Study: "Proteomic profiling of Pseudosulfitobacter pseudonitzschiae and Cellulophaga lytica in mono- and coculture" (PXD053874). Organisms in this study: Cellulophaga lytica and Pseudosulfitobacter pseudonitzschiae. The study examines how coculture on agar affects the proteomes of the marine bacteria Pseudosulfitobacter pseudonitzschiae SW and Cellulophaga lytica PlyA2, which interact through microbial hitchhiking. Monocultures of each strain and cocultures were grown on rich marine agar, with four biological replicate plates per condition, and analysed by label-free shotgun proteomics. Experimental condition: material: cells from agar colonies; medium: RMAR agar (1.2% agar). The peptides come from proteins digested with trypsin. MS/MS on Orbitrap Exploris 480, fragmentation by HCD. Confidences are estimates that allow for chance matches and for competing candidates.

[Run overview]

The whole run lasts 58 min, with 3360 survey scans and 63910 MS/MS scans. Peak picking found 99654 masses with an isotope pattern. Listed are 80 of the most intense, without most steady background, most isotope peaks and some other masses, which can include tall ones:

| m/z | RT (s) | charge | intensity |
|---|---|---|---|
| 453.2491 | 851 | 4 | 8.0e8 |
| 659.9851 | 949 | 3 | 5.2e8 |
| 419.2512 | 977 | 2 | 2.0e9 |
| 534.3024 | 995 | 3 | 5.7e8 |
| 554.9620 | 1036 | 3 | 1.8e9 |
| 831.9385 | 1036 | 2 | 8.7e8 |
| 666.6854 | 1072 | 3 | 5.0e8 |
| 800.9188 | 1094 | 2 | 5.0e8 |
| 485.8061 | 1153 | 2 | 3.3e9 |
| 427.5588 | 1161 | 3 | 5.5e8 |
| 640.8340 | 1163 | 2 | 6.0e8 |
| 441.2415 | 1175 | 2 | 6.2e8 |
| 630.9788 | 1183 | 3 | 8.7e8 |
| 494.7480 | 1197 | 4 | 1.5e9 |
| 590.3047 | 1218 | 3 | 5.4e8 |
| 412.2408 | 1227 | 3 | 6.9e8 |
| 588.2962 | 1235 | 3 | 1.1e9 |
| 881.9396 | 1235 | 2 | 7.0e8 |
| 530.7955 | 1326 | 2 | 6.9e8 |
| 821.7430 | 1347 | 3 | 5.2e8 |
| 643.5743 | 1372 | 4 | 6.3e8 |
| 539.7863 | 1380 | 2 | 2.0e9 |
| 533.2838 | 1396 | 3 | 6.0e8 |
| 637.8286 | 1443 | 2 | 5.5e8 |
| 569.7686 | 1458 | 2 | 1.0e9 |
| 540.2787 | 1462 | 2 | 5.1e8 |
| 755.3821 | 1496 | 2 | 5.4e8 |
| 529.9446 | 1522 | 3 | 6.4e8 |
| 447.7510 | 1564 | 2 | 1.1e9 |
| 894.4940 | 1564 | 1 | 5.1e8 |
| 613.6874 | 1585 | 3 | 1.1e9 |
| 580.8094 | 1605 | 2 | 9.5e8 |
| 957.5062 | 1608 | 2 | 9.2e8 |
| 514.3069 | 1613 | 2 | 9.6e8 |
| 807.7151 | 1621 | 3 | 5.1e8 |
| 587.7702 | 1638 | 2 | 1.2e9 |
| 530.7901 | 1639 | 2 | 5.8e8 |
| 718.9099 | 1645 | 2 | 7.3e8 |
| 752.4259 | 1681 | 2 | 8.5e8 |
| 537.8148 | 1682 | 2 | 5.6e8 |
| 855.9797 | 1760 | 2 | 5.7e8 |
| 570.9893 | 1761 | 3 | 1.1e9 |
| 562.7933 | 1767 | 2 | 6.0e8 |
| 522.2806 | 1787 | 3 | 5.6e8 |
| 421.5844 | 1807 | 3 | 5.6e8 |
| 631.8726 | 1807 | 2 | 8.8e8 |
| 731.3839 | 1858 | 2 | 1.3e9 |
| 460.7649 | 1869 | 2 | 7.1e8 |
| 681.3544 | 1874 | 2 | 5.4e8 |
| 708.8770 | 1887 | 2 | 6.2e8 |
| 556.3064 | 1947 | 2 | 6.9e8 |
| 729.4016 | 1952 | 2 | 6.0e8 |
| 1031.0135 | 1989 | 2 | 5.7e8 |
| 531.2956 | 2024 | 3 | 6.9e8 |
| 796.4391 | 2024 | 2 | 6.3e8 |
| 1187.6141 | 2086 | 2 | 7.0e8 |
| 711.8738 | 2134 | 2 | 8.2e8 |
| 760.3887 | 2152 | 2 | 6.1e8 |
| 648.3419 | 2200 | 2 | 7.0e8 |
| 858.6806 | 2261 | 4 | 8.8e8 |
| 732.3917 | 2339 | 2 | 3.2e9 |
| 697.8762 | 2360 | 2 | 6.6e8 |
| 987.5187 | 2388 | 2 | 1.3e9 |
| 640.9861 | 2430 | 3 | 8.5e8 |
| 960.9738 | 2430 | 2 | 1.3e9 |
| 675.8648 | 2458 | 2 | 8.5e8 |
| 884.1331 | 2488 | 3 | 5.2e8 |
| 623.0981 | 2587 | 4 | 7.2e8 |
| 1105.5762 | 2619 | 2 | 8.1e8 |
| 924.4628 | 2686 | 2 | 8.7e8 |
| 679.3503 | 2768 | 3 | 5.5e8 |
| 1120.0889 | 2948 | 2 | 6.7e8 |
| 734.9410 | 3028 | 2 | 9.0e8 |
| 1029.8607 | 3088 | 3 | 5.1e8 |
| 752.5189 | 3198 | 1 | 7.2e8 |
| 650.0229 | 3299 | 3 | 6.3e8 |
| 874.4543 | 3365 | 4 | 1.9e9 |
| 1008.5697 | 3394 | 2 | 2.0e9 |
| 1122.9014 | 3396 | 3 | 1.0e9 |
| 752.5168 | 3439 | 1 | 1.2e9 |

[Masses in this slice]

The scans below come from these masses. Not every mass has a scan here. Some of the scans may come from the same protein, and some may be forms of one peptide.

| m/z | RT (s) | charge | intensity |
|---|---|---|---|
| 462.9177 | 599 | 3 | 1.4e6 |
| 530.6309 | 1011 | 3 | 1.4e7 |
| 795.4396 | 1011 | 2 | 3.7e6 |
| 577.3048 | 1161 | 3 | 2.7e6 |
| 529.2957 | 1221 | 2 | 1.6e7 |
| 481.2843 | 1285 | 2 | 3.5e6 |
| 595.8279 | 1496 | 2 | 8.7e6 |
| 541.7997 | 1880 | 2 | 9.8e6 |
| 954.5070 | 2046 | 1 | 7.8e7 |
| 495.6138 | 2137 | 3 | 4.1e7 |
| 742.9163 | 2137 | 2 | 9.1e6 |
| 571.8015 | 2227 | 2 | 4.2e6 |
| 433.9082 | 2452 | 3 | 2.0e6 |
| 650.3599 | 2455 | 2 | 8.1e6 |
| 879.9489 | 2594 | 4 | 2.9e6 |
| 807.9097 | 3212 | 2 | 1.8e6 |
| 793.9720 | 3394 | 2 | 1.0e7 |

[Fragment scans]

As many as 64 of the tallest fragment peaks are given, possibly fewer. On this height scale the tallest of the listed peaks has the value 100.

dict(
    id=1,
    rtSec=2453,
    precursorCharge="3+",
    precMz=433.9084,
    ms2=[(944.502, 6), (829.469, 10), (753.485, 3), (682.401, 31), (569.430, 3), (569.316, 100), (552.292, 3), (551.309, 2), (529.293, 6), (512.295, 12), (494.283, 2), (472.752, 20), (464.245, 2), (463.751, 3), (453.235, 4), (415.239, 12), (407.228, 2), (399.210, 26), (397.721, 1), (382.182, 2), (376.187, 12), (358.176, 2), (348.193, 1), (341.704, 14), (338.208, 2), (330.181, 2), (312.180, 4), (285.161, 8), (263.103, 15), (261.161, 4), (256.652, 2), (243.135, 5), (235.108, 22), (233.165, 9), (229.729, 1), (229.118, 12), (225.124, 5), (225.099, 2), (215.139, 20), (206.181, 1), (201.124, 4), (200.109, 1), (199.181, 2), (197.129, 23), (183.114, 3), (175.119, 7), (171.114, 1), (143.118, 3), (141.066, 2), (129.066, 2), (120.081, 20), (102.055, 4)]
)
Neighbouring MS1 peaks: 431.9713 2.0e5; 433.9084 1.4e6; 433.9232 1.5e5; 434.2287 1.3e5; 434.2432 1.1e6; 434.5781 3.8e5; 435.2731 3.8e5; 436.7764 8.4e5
Identified fragments: 569.316 y5, 682.401 y6, 399.210 y3, 235.108 int DF-CO, 472.752 y8 2+, 215.139 a2, 120.081 imm. F, 263.103 int DF, 341.704 y6 2+, 376.187 int LDF, 415.239 y7 2+, 229.118 int LD, 512.295 y4, 829.469 y7, 233.165 int FL-CO, 285.161 y5 2+, 175.119 y1, 944.502 y8, 529.293 y9 2+, 243.135 b2, 225.124 b2-H2O, 201.124 int LS, 453.235 b4-H2O, 261.161 int FL, 102.055 a1, 312.180 y2, 552.292 y5-NH3, 143.118 int LG-CO, 183.114 int LS-H2O, 463.751 y8-H2O 2+, 551.309 y5-H2O, 338.208 b3-H2O, 256.652 y4 2+, 382.182 y3-NH3, 225.099 int SH, 494.283 y4-H2O, 200.109 y3 2+, 171.114 int LG
Candidates, best first:
* ELLDFLGLSHR (confidence 99%)
Source protein: Phosphonate-transporting ATPase (Celly_3006, F0RCU1)

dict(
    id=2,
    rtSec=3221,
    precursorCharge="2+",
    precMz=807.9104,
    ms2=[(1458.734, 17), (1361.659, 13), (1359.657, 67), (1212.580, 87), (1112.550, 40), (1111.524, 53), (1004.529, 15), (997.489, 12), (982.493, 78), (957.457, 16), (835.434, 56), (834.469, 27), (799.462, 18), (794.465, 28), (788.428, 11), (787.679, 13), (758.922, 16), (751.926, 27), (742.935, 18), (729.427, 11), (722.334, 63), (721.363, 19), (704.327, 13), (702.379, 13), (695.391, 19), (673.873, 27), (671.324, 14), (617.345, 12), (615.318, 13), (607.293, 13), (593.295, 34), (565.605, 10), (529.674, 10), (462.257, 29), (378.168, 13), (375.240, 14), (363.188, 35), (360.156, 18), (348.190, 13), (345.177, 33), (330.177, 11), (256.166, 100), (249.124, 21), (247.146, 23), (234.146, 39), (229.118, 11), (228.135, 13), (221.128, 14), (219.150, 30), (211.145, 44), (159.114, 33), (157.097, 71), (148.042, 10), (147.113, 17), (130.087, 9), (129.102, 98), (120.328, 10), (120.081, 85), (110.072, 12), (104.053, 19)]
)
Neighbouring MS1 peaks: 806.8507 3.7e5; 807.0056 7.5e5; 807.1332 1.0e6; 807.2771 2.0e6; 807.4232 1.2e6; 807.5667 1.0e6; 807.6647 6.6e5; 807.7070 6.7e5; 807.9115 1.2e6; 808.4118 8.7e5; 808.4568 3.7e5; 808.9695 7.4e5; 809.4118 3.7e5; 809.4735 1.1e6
Identified fragments: 256.166 b3, 129.102 a2, 1212.580 y10, 120.081 imm. F, 982.493 y8, 157.097 b2, 1359.657 y11, 722.334 y6, 835.434 y7, 1111.524 y9, 234.146 y2, 363.188 y3, 593.295 y5, 345.177 y3-H2O, 219.150 int VF-CO, 462.257 y4, 247.146 int VF, 249.124 int FT, 104.053 imm. M, 721.363 y12-NH3 2+, 360.156 int FTE-H2O, 147.113 y1, 1458.734 y12, 1004.529 b9-H2O, 221.128 int FT-CO, 671.324 y11-H2O 2+, 378.168 int FTE, 704.327 y6-H2O, 348.190 int VFT, 615.318 b6-H2O, 229.118 int VE, 130.087 y1-NH3
Candidates, best first:
* GVVFTEFLEMVESK (confidence 99%)
Source protein: Heme NO binding domain protein (Celly_1240, F0RGN9)

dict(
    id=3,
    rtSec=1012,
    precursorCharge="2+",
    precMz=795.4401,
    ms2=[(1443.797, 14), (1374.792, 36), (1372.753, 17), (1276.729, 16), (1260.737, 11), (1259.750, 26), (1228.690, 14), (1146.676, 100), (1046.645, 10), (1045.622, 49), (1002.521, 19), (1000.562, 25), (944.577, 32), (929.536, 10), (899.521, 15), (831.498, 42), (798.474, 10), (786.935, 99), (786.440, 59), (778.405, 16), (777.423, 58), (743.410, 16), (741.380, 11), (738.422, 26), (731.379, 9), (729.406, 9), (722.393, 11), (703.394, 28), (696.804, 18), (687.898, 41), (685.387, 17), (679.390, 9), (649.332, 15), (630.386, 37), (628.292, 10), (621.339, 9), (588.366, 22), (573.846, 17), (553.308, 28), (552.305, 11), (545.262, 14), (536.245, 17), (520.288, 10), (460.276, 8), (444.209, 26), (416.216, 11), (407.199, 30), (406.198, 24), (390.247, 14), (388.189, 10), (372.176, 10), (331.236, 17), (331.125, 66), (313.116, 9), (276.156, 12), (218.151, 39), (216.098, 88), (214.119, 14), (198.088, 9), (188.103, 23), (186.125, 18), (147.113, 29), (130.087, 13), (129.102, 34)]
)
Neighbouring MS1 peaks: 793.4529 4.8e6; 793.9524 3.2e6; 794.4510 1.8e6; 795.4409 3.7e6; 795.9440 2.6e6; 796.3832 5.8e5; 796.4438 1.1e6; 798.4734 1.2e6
Identified fragments: 1146.676 y10, 786.935 precursor-NH3 2+, 216.098 b2, 331.125 b3, 786.440 precursor-H2O 2+, 1045.622 y9, 831.498 y7, 687.898 y12 2+, 218.151 y2, 630.386 y11 2+, 1374.792 y12, 129.102 y1-H2O, 944.577 y8, 147.113 y1, 703.394 y6, 444.209 b4, 1259.750 y11, 738.422 y13 2+, 188.103 a2, 588.366 y5, 1002.521 b9, 331.236 y3, 1372.753 b12, 685.387 y6-H2O, 573.846 y10 2+, 545.262 b5, 1443.797 b13, 130.087 y1-NH3, 722.393 b13 2+, 416.216 a4, 741.380 b7-H2O, 628.292 b6-H2O, 198.088 b2-H2O, 729.406 y13-H2O 2+, 313.116 b3-H2O, 679.390 y12-NH3 2+, 460.276 y4
Candidates, best first:
* NTDITTLKDKELAK (confidence 99%)
Source protein: Phosphonate-transporting ATPase (Celly_3006, F0RCU1)

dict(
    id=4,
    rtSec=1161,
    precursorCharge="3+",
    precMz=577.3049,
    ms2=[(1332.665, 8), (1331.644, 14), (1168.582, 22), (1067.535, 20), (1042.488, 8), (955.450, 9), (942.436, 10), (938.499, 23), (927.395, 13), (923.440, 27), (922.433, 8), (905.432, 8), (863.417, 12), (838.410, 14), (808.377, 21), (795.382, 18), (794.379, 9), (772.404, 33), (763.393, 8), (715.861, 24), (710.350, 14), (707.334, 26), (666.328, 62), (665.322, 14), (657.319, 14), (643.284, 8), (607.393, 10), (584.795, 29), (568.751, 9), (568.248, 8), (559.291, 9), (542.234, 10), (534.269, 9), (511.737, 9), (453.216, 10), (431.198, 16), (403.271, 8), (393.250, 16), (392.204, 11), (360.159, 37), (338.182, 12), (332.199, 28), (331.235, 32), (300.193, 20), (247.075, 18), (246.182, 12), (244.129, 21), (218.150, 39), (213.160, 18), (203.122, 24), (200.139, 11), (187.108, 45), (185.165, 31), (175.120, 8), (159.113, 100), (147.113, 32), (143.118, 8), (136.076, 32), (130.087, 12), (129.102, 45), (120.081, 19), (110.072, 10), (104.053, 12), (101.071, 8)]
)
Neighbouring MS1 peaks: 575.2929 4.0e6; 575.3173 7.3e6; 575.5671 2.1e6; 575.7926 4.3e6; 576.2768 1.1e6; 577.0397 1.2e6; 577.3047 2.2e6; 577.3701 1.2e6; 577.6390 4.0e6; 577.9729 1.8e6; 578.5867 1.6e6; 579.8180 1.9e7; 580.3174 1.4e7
Identified fragments: none made
Candidates, best first: no reliable match

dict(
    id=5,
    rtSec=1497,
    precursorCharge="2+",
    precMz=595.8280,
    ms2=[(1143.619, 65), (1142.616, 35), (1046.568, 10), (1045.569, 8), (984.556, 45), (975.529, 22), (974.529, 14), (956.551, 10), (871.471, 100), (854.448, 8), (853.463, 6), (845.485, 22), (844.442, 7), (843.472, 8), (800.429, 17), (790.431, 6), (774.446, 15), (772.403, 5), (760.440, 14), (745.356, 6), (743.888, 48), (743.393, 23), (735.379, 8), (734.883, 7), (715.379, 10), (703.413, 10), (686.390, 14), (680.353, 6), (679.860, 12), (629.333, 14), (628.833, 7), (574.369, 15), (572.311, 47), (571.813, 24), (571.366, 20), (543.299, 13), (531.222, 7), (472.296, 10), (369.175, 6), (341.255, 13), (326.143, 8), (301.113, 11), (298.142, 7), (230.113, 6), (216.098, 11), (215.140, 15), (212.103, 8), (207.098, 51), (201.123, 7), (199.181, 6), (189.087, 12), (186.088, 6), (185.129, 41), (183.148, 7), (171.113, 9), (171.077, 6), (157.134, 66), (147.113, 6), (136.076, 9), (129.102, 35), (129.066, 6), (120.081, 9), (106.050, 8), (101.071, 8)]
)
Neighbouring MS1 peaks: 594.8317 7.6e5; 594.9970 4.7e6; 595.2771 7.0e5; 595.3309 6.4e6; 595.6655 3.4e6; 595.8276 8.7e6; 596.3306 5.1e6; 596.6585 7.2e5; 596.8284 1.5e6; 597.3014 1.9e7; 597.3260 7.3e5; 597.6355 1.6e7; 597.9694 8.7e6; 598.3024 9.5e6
Identified fragments: 871.471 b8, 207.098 y2, 984.556 b9, 571.366 b5, 686.390 b6, 341.255 b3, 189.087 y2-H2O, 301.113 int DGQ, 472.296 b4, 843.472 a8, 854.448 b8-NH3, 101.071 imm. Q, 106.050 y1, 853.463 b8-H2O
Candidates, best first:
* KLVMVDGQITS (confidence 99%)
Source protein: Phosphonate-transporting ATPase (Celly_3006, F0RCU1)
Probable co-eluting peptide: ALIGATNPAEAAEGTIRK (3+, m/z 595.00): 147.113 y1, 185.129 b2, 574.369 y5, 703.413 y6, 774.446 y7, 845.485 y8, 974.529 y9, 1045.569 y10, 1142.616 y11

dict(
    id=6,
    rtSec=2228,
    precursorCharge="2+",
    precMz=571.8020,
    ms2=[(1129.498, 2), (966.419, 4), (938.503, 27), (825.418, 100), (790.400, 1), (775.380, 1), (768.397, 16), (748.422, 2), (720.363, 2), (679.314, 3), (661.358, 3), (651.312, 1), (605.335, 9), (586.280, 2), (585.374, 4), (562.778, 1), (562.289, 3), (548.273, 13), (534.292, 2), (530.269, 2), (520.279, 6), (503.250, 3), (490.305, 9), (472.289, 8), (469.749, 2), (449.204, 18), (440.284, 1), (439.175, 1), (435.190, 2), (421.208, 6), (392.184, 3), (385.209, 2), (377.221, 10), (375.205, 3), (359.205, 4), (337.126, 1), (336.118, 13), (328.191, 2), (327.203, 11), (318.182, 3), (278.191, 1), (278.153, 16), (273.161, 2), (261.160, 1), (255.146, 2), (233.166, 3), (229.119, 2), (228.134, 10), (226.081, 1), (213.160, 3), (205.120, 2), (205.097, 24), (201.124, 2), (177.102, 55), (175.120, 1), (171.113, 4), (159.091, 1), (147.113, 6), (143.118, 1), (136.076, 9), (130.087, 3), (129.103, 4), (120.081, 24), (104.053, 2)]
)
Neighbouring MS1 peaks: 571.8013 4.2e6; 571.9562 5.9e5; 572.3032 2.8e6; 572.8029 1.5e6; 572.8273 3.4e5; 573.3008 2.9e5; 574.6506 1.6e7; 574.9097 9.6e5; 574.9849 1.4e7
Identified fragments: none made
Candidates, best first: no reliable match

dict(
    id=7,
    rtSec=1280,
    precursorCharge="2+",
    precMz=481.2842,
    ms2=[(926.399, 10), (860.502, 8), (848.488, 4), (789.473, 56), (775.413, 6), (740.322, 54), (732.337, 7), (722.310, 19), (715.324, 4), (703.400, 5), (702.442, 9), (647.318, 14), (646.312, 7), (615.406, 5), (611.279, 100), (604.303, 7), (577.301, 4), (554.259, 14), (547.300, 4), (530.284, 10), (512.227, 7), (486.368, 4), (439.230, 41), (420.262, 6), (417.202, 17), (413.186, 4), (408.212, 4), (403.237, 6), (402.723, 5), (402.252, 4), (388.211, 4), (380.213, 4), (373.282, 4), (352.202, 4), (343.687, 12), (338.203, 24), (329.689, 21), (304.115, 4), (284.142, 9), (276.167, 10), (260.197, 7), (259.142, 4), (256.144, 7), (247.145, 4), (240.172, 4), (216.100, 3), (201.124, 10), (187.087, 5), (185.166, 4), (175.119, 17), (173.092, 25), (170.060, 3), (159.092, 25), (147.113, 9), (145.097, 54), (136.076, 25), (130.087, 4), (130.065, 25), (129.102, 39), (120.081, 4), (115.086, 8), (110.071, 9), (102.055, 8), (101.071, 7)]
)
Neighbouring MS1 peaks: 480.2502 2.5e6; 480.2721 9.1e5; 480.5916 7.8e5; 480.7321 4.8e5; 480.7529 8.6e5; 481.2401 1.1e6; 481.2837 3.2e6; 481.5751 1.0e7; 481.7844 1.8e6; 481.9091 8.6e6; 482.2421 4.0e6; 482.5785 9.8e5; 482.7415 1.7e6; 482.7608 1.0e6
Identified fragments: 789.473 y7, 145.097 a2, 129.102 y1-H2O, 173.092 b2, 147.113 y1, 702.442 y6, 102.055 imm. E, 860.502 y8, 260.197 y2, 615.406 y5, 130.087 y1-NH3, 304.115 int SSE, 373.282 y3, 486.368 y4
Candidates, best first:
* TASSELIIK (confidence 99%)
Source protein: Phosphonate-transporting ATPase (Celly_3006, F0RCU1)
Probable co-eluting peptide: KKYPWEGDYTR (3+, m/z 481.57): 175.119 y1, 276.167 y2, 420.262 b3, 439.230 y3, 554.259 y4, 611.279 y5, 740.322 y6, 926.399 y7

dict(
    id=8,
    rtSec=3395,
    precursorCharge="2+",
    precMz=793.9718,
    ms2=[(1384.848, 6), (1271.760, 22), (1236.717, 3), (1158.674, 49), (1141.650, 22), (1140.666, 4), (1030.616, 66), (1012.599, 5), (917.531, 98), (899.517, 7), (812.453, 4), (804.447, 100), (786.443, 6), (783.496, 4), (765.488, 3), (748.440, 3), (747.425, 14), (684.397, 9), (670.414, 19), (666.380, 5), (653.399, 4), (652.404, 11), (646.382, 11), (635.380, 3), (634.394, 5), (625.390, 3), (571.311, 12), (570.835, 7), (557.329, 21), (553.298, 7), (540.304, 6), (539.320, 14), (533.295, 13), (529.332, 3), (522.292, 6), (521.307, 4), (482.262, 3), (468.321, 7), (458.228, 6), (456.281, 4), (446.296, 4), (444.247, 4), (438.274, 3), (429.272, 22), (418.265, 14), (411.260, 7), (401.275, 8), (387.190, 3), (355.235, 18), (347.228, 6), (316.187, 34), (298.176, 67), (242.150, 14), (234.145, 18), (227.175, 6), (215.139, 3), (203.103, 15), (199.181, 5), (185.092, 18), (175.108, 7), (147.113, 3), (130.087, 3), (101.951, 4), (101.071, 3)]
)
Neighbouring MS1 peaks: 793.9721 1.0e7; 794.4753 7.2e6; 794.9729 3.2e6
Identified fragments: 804.447 y8, 917.531 y9, 298.176 b3-H2O, 1030.616 y10, 1158.674 y11, 316.187 b3, 1271.760 y12, 429.272 b4, 1141.650 y11-NH3, 557.329 b5, 670.414 b6, 234.145 y2, 185.092 b2-H2O, 355.235 int LLQ, 203.103 b2, 539.320 b5-H2O, 747.425 y7, 242.150 int LQ, 418.265 y4, 533.295 y5, 652.404 b6-H2O, 646.382 y6, 401.275 a4, 411.260 b4-H2O, 570.835 y11-H2O 2+, 468.321 int LLQI, 175.108 a2, 899.517 y9-H2O, 540.304 b5-NH3, 347.228 y3, 1384.848 y13, 786.443 y8-H2O, 227.175 int LL, 199.181 int LL-CO, 1012.599 y10-H2O, 456.281 int TLLQ, 1140.666 y11-H2O, 783.496 b7, 765.488 b7-H2O, 130.087 y1-NH3, 101.071 imm. Q, 147.113 y1, 529.332 a5, 387.190 int GTLD, 215.139 int TL
Candidates, best first:
* TTLLQILGTLDAISK (confidence 99%)
Source protein: Phosphonate-transporting ATPase (Celly_3006, F0RCU1)

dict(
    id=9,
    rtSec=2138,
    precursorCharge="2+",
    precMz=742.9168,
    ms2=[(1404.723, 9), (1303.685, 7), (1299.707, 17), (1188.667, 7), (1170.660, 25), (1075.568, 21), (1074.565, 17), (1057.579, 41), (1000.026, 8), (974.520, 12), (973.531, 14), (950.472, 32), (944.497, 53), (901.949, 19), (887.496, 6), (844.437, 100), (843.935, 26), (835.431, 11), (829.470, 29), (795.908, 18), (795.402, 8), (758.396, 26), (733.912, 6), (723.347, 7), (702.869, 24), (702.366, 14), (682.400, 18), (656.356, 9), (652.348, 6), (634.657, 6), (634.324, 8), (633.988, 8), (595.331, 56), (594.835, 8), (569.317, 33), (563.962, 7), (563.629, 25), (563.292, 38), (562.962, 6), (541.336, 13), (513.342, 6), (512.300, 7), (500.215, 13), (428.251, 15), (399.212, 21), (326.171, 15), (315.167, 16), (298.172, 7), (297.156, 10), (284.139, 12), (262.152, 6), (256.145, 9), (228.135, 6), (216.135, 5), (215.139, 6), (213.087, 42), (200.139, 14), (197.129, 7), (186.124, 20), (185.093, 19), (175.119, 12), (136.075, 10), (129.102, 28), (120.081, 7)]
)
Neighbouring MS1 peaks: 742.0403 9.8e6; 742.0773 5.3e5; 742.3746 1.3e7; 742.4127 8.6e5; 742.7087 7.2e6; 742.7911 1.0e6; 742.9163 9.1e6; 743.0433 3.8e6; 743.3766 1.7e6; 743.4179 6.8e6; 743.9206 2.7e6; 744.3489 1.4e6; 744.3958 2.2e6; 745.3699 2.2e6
Compared with scan 1, the neutral mass is about 185.12 Da heavier. Recurring here: that scan's y1, y3, y4, y5, y6, y7 and y8. Shifted by that mass: scan 1's b2 to 428.251 (b4 here).
Identified fragments: 944.497 y8, 1057.579 y9, 569.317 y5, 829.470 y7, 1170.660 y10, 399.212 y3, 186.124 b2, 682.400 y6, 1299.707 y11, 315.167 b3, 428.251 b4, 973.531 b9, 541.336 b5, 175.119 y1, 297.156 b3-H2O, 656.356 b6, 120.081 imm. F, 512.300 y4, 513.342 a5, 733.912 precursor-H2O 2+
Candidates, best first:
* GKELLDFLGLSHR (confidence 99%)
Source protein: Phosphonate-transporting ATPase (Celly_3006, F0RCU1)

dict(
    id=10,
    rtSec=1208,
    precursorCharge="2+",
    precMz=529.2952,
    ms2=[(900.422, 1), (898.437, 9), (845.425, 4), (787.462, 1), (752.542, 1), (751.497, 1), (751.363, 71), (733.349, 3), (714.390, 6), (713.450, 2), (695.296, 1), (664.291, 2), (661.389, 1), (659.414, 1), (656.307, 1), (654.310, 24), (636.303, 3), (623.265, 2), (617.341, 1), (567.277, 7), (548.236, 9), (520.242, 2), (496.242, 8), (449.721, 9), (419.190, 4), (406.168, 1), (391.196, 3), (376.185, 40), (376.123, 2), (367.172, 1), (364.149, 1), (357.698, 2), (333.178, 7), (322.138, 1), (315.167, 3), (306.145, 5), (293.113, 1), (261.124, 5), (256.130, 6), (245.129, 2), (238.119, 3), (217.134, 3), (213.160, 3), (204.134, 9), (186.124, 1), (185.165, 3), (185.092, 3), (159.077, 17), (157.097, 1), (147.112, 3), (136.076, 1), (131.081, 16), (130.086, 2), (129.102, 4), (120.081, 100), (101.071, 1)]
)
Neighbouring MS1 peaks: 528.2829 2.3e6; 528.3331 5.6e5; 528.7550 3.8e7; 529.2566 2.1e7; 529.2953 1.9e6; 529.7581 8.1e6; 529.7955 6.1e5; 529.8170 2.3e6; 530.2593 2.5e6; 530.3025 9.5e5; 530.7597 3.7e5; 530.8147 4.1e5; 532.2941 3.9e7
Identified fragments: none made
Candidates, best first: unidentified
A peptide near this m/z would explain some peaks: SAFPSAYEGK (2+, m/z 528.75): 147.112 y1, 159.077 b2, 204.134 y2, 306.145 b3, 333.178 y3, 496.242 y4, 567.277 y5, 654.310 y6, 751.363 y7, 898.437 y8

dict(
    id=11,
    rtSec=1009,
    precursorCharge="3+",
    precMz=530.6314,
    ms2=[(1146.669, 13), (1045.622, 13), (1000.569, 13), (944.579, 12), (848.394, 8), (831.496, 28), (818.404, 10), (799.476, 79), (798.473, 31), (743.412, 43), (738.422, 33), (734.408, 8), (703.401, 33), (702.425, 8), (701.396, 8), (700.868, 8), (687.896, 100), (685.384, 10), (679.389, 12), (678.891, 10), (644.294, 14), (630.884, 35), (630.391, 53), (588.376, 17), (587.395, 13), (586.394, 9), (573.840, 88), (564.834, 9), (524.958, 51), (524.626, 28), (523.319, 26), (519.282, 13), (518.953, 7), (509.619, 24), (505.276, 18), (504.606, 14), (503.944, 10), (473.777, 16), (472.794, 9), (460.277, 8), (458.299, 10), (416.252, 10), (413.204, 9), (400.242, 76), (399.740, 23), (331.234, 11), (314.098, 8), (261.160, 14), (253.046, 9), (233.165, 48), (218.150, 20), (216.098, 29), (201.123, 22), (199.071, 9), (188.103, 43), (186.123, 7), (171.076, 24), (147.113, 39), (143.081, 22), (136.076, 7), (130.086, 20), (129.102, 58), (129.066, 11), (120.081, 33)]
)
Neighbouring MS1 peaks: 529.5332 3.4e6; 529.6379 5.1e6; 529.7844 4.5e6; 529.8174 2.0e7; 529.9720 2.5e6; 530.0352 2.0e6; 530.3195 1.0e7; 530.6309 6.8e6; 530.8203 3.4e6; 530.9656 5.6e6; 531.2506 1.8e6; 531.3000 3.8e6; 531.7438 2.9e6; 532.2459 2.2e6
The same neutral mass as scan 3, at another charge and at about the same time. Recurring here: scan 3's y6, y7, y8, y9, y10, y10 2+, y12 2+ and y13 2+.
Identified fragments: 687.896 y12 2+, 573.840 y10 2+, 129.102 y1-H2O, 524.958 precursor-NH3 3+, 188.103 a2, 147.113 y1, 703.401 y6, 738.422 y13 2+, 216.098 b2, 524.626 precursor-H2O 3+, 831.496 y7, 523.319 y9 2+, 201.123 y2-NH3, 218.150 y2, 130.086 y1-NH3, 588.376 y5, 1146.669 y10, 1045.622 y9, 679.389 y12-NH3 2+, 944.579 y8, 331.234 y3, 678.891 y12-H2O 2+, 416.252 y7 2+, 685.384 y6-H2O, 564.834 y10-H2O 2+, 199.071 b2-NH3, 472.794 y8 2+, 460.277 y4, 314.098 b3-NH3
Candidates, best first:
* NTDITTLKDKELAK (confidence 99%)
Source protein: Phosphonate-transporting ATPase (Celly_3006, F0RCU1)

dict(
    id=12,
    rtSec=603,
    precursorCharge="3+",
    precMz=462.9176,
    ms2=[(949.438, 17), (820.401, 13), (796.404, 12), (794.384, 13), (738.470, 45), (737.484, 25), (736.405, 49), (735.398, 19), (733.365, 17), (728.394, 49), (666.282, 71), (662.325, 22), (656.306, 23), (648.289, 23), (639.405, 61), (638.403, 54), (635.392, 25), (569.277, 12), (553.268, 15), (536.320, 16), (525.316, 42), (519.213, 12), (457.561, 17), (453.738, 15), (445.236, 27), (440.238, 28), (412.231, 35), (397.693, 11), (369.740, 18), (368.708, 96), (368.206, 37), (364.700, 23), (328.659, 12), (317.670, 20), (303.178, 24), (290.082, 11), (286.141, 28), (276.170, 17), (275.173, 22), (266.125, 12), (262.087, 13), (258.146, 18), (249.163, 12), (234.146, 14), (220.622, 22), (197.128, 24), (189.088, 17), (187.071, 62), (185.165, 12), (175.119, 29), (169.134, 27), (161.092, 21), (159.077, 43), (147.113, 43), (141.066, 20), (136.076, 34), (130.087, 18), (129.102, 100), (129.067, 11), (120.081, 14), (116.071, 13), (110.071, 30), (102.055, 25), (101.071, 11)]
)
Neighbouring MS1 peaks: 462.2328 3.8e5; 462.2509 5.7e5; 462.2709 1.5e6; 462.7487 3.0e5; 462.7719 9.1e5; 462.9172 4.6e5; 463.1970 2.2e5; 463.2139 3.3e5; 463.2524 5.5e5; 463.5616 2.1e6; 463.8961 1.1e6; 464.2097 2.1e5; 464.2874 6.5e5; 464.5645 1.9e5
Identified fragments: none made
Candidates, best first: unidentified
A peptide near this m/z would explain some peaks: GVRDSFASEHGAR (3+, m/z 463.56): 175.119 y1, 303.178 y3, 440.238 y4, 569.277 y5, 662.325 b6, 733.365 b7, 820.401 b8, 949.438 b9

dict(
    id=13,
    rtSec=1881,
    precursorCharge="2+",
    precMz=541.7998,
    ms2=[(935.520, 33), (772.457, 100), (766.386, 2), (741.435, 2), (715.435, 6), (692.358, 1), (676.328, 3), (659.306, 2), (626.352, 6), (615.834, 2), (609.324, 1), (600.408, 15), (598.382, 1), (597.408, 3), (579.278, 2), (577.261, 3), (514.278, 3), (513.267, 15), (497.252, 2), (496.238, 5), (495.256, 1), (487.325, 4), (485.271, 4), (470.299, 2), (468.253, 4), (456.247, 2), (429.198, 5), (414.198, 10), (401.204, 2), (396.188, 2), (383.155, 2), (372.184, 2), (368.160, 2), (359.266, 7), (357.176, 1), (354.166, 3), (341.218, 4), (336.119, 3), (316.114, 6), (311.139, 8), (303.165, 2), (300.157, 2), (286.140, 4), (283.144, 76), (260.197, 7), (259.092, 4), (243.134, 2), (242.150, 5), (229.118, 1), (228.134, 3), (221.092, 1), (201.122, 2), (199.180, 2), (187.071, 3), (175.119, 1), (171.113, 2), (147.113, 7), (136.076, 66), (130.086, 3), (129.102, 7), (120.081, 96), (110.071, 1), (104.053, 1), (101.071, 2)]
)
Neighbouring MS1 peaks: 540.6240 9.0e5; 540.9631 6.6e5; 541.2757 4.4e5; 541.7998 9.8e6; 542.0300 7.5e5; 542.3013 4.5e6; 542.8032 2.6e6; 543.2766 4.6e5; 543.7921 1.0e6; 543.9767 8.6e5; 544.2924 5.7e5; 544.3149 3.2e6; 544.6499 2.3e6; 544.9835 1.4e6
Identified fragments: 772.457 y7, 120.081 imm. F, 283.144 a2, 136.076 imm. Y, 935.520 y8, 600.408 y5, 414.198 int GDLQ, 311.139 b2, 147.113 y1, 260.197 y2, 129.102 y1-H2O, 359.266 y3, 715.435 y6, 242.150 int LQ, 487.325 y4, 286.140 int GDL, 341.218 int LQV, 130.086 y1-NH3, 336.119 int YGD, 228.134 int QV, 201.122 int DL-CO, 470.299 y4-NH3, 368.160 b3, 456.247 int DLQV, 101.071 imm. Q, 357.176 int DLQ, 229.118 int DL, 221.092 int YG
Candidates, best first:
* FYGDLQVLK (confidence 99%)
Source protein: Phosphonate-transporting ATPase (Celly_3006, F0RCU1)

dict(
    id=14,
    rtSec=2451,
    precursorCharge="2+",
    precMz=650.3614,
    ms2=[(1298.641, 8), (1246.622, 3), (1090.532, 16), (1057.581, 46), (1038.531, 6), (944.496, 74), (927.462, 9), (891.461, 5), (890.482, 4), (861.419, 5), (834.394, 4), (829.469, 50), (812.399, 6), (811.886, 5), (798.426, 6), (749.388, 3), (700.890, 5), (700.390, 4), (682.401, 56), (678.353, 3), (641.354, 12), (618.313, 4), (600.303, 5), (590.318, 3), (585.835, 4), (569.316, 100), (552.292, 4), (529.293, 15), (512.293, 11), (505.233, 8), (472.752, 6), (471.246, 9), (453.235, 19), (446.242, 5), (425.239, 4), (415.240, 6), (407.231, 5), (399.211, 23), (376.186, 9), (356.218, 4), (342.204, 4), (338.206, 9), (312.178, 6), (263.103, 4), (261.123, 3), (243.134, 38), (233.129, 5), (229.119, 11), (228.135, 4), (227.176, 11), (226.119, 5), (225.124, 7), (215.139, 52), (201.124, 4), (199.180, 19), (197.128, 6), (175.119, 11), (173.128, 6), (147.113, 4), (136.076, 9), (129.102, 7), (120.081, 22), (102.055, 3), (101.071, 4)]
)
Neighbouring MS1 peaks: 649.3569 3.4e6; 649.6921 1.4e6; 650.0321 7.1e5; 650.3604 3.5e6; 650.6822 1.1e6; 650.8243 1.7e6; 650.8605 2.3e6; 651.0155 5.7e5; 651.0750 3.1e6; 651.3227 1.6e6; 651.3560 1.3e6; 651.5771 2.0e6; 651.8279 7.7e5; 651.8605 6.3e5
Same neutral mass as scan 1, at another charge and at about the same time. Recurring here: scan 1's y4, y5, y6, y7, y7 2+, y8, y8 2+ and y9 2+.
Identified fragments: 569.316 y5, 944.496 y8, 682.401 y6, 215.139 a2, 829.469 y7, 1057.581 y9, 243.134 b2, 399.211 y3, 120.081 imm. F, 199.180 int LL-CO, 453.235 b4-H2O, 529.293 y9 2+, 641.354 precursor-H2O 2+, 175.119 y1, 227.176 int LL, 512.293 y4, 229.119 int LD, 471.246 b4, 338.206 b3-H2O, 927.462 y8-NH3, 376.186 int LDF, 225.124 b2-H2O, 472.752 y8 2+, 173.128 int LS-CO, 312.178 y2, 415.240 y7 2+, 600.303 b5-H2O, 263.103 int DF, 618.313 b5, 201.124 int LS, 356.218 b3, 585.835 y10 2+, 552.292 y5-NH3, 342.204 int LLD, 590.318 a5, 102.055 a1
Candidates, best first:
* ELLDFLGLSHR (confidence 99%)
Source protein: Phosphonate-transporting ATPase (Celly_3006, F0RCU1)

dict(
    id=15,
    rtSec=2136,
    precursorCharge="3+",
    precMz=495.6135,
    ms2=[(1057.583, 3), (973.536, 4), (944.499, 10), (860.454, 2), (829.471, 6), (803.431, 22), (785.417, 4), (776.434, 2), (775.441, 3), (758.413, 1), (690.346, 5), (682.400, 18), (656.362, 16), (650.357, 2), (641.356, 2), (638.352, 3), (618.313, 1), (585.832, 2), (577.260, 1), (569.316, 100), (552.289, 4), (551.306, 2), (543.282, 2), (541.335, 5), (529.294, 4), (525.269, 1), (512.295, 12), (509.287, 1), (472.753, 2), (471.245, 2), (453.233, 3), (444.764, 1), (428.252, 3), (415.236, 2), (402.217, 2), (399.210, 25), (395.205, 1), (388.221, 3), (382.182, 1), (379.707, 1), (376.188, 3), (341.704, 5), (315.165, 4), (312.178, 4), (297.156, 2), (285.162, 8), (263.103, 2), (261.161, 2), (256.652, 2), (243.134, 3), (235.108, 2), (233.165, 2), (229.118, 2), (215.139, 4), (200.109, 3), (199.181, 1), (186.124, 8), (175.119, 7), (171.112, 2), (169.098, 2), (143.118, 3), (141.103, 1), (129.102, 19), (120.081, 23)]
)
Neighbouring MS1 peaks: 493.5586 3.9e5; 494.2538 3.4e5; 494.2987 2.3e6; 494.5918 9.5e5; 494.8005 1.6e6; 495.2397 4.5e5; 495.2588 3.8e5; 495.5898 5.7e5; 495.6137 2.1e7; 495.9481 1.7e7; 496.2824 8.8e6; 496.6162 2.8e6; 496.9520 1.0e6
The same neutral mass as scan 9, at another charge and at about the same time. The peaks in common include scan 9's y1, y3, y4, y5, y6, y7, y8 and y9.
Identified fragments: 569.316 y5, 399.210 y3, 120.081 imm. F, 803.431 b7, 682.400 y6, 656.362 b6, 512.295 y4, 944.499 y8, 285.162 y5 2+, 186.124 b2, 175.119 y1, 829.471 y7, 341.704 y6 2+, 541.335 b5, 973.536 b9, 312.178 y2, 552.289 y5-NH3, 315.165 b3, 215.139 int EL-CO, 529.294 y9 2+, 785.417 b7-H2O, 243.134 int EL, 143.118 int LG-CO, 775.441 a7, 1057.583 y9, 428.252 b4, 638.352 b6-H2O, 376.188 int LDF, 200.109 y3 2+, 650.357 y11 2+, 641.356 y11-H2O 2+, 551.306 y5-H2O, 415.236 y7 2+, 585.832 y10 2+, 471.245 int ELLD, 171.112 int LG, 229.118 int LD, 263.103 int DF, 256.652 y4 2+, 472.753 y8 2+, 233.165 int FL-CO, 297.156 b3-H2O, 169.098 b2-NH3, 235.108 int DF-CO, 402.217 b7 2+, 261.161 int FL, 382.182 y3-NH3, 395.205 int GLSH
Candidates, best first:
* GKELLDFLGLSHR (confidence 99%)
Source protein: Phosphonate-transporting ATPase (Celly_3006, F0RCU1)

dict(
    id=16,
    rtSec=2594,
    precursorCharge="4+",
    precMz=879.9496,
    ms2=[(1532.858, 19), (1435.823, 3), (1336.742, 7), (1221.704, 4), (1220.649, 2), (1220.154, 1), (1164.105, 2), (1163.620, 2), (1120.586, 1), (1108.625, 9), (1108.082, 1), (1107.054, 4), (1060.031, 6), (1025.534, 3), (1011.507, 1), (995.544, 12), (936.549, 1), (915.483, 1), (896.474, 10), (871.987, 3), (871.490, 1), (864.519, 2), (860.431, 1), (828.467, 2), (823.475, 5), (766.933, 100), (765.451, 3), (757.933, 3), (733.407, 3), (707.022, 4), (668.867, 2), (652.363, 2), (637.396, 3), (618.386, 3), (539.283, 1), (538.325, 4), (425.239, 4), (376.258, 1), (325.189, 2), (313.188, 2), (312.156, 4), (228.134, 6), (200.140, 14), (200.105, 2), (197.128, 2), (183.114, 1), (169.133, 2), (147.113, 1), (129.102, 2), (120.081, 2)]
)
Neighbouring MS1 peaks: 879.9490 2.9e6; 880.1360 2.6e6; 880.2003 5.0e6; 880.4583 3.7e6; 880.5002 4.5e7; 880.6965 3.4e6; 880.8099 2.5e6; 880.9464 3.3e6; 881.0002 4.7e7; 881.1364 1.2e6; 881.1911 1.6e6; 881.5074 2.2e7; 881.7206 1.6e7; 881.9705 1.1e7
Identified fragments: 1060.031 y19 2+, 823.475 b8, 707.022 y19 3+, 129.102 y1-H2O, 120.081 imm. F, 936.549 b9, 147.113 y1, 1011.507 y18 2+
Candidates, best first:
* ALINNPSIIFADEPSGNLDSESADNLHKLFFK (confidence 60%)
Source protein: Phosphonate-transporting ATPase (Celly_3006, F0RCU1), if the peptide is right
Probable co-eluting peptide: NLPVDLLVYDLETKK (2+, m/z 880.50): 228.134 b2, 325.189 b3, 376.258 y3, 539.283 b5, 618.386 y5, 733.407 y6, 765.451 b7, 864.519 b8, 896.474 y7, 995.544 y8, 1108.625 y9, 1336.742 y11, 1532.858 y13

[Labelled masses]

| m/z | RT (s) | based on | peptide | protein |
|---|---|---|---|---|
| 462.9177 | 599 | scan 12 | unlabelled | - |
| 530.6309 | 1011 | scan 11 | NTDITTLKDKELAK | Phosphonate-transporting ATPase (F0RCU1) |
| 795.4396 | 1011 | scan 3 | NTDITTLKDKELAK | Phosphonate-transporting ATPase (F0RCU1) |
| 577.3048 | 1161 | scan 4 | unlabelled | - |
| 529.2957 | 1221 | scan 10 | unlabelled | - |
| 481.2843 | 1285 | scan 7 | TASSELIIK | Phosphonate-transporting ATPase (F0RCU1) |
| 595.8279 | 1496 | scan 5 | KLVMVDGQITS | Phosphonate-transporting ATPase (F0RCU1) |
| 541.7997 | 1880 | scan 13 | FYGDLQVLK | Phosphonate-transporting ATPase (F0RCU1) |
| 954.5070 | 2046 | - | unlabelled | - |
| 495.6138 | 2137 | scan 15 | GKELLDFLGLSHR | Phosphonate-transporting ATPase (F0RCU1) |
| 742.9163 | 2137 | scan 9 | GKELLDFLGLSHR | Phosphonate-transporting ATPase (F0RCU1) |
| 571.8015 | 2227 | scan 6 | unlabelled | - |
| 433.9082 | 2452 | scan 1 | ELLDFLGLSHR | Phosphonate-transporting ATPase (F0RCU1) |
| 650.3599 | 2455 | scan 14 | ELLDFLGLSHR | Phosphonate-transporting ATPase (F0RCU1) |
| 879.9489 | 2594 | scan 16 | ALINNPSIIFADEPSGNLDSESADNLHKLFFK (uncertain) | Phosphonate-transporting ATPase (F0RCU1), if the peptide is right |
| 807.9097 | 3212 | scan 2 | GVVFTEFLEMVESK | Heme NO binding domain protein (F0RGN9) |
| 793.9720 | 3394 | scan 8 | TTLLQILGTLDAISK | Phosphonate-transporting ATPase (F0RCU1) |

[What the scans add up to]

- Scans 1, 3, 5, 7, 8, 9, 11, 13, 14 and 15: 7 peptides of Phosphonate-transporting ATPase (Celly_3006, F0RCU1). These scans cover residues 10-18, 41-78, 121-133 and 210-220 of its 220 residues. Scan 16 may belong here too.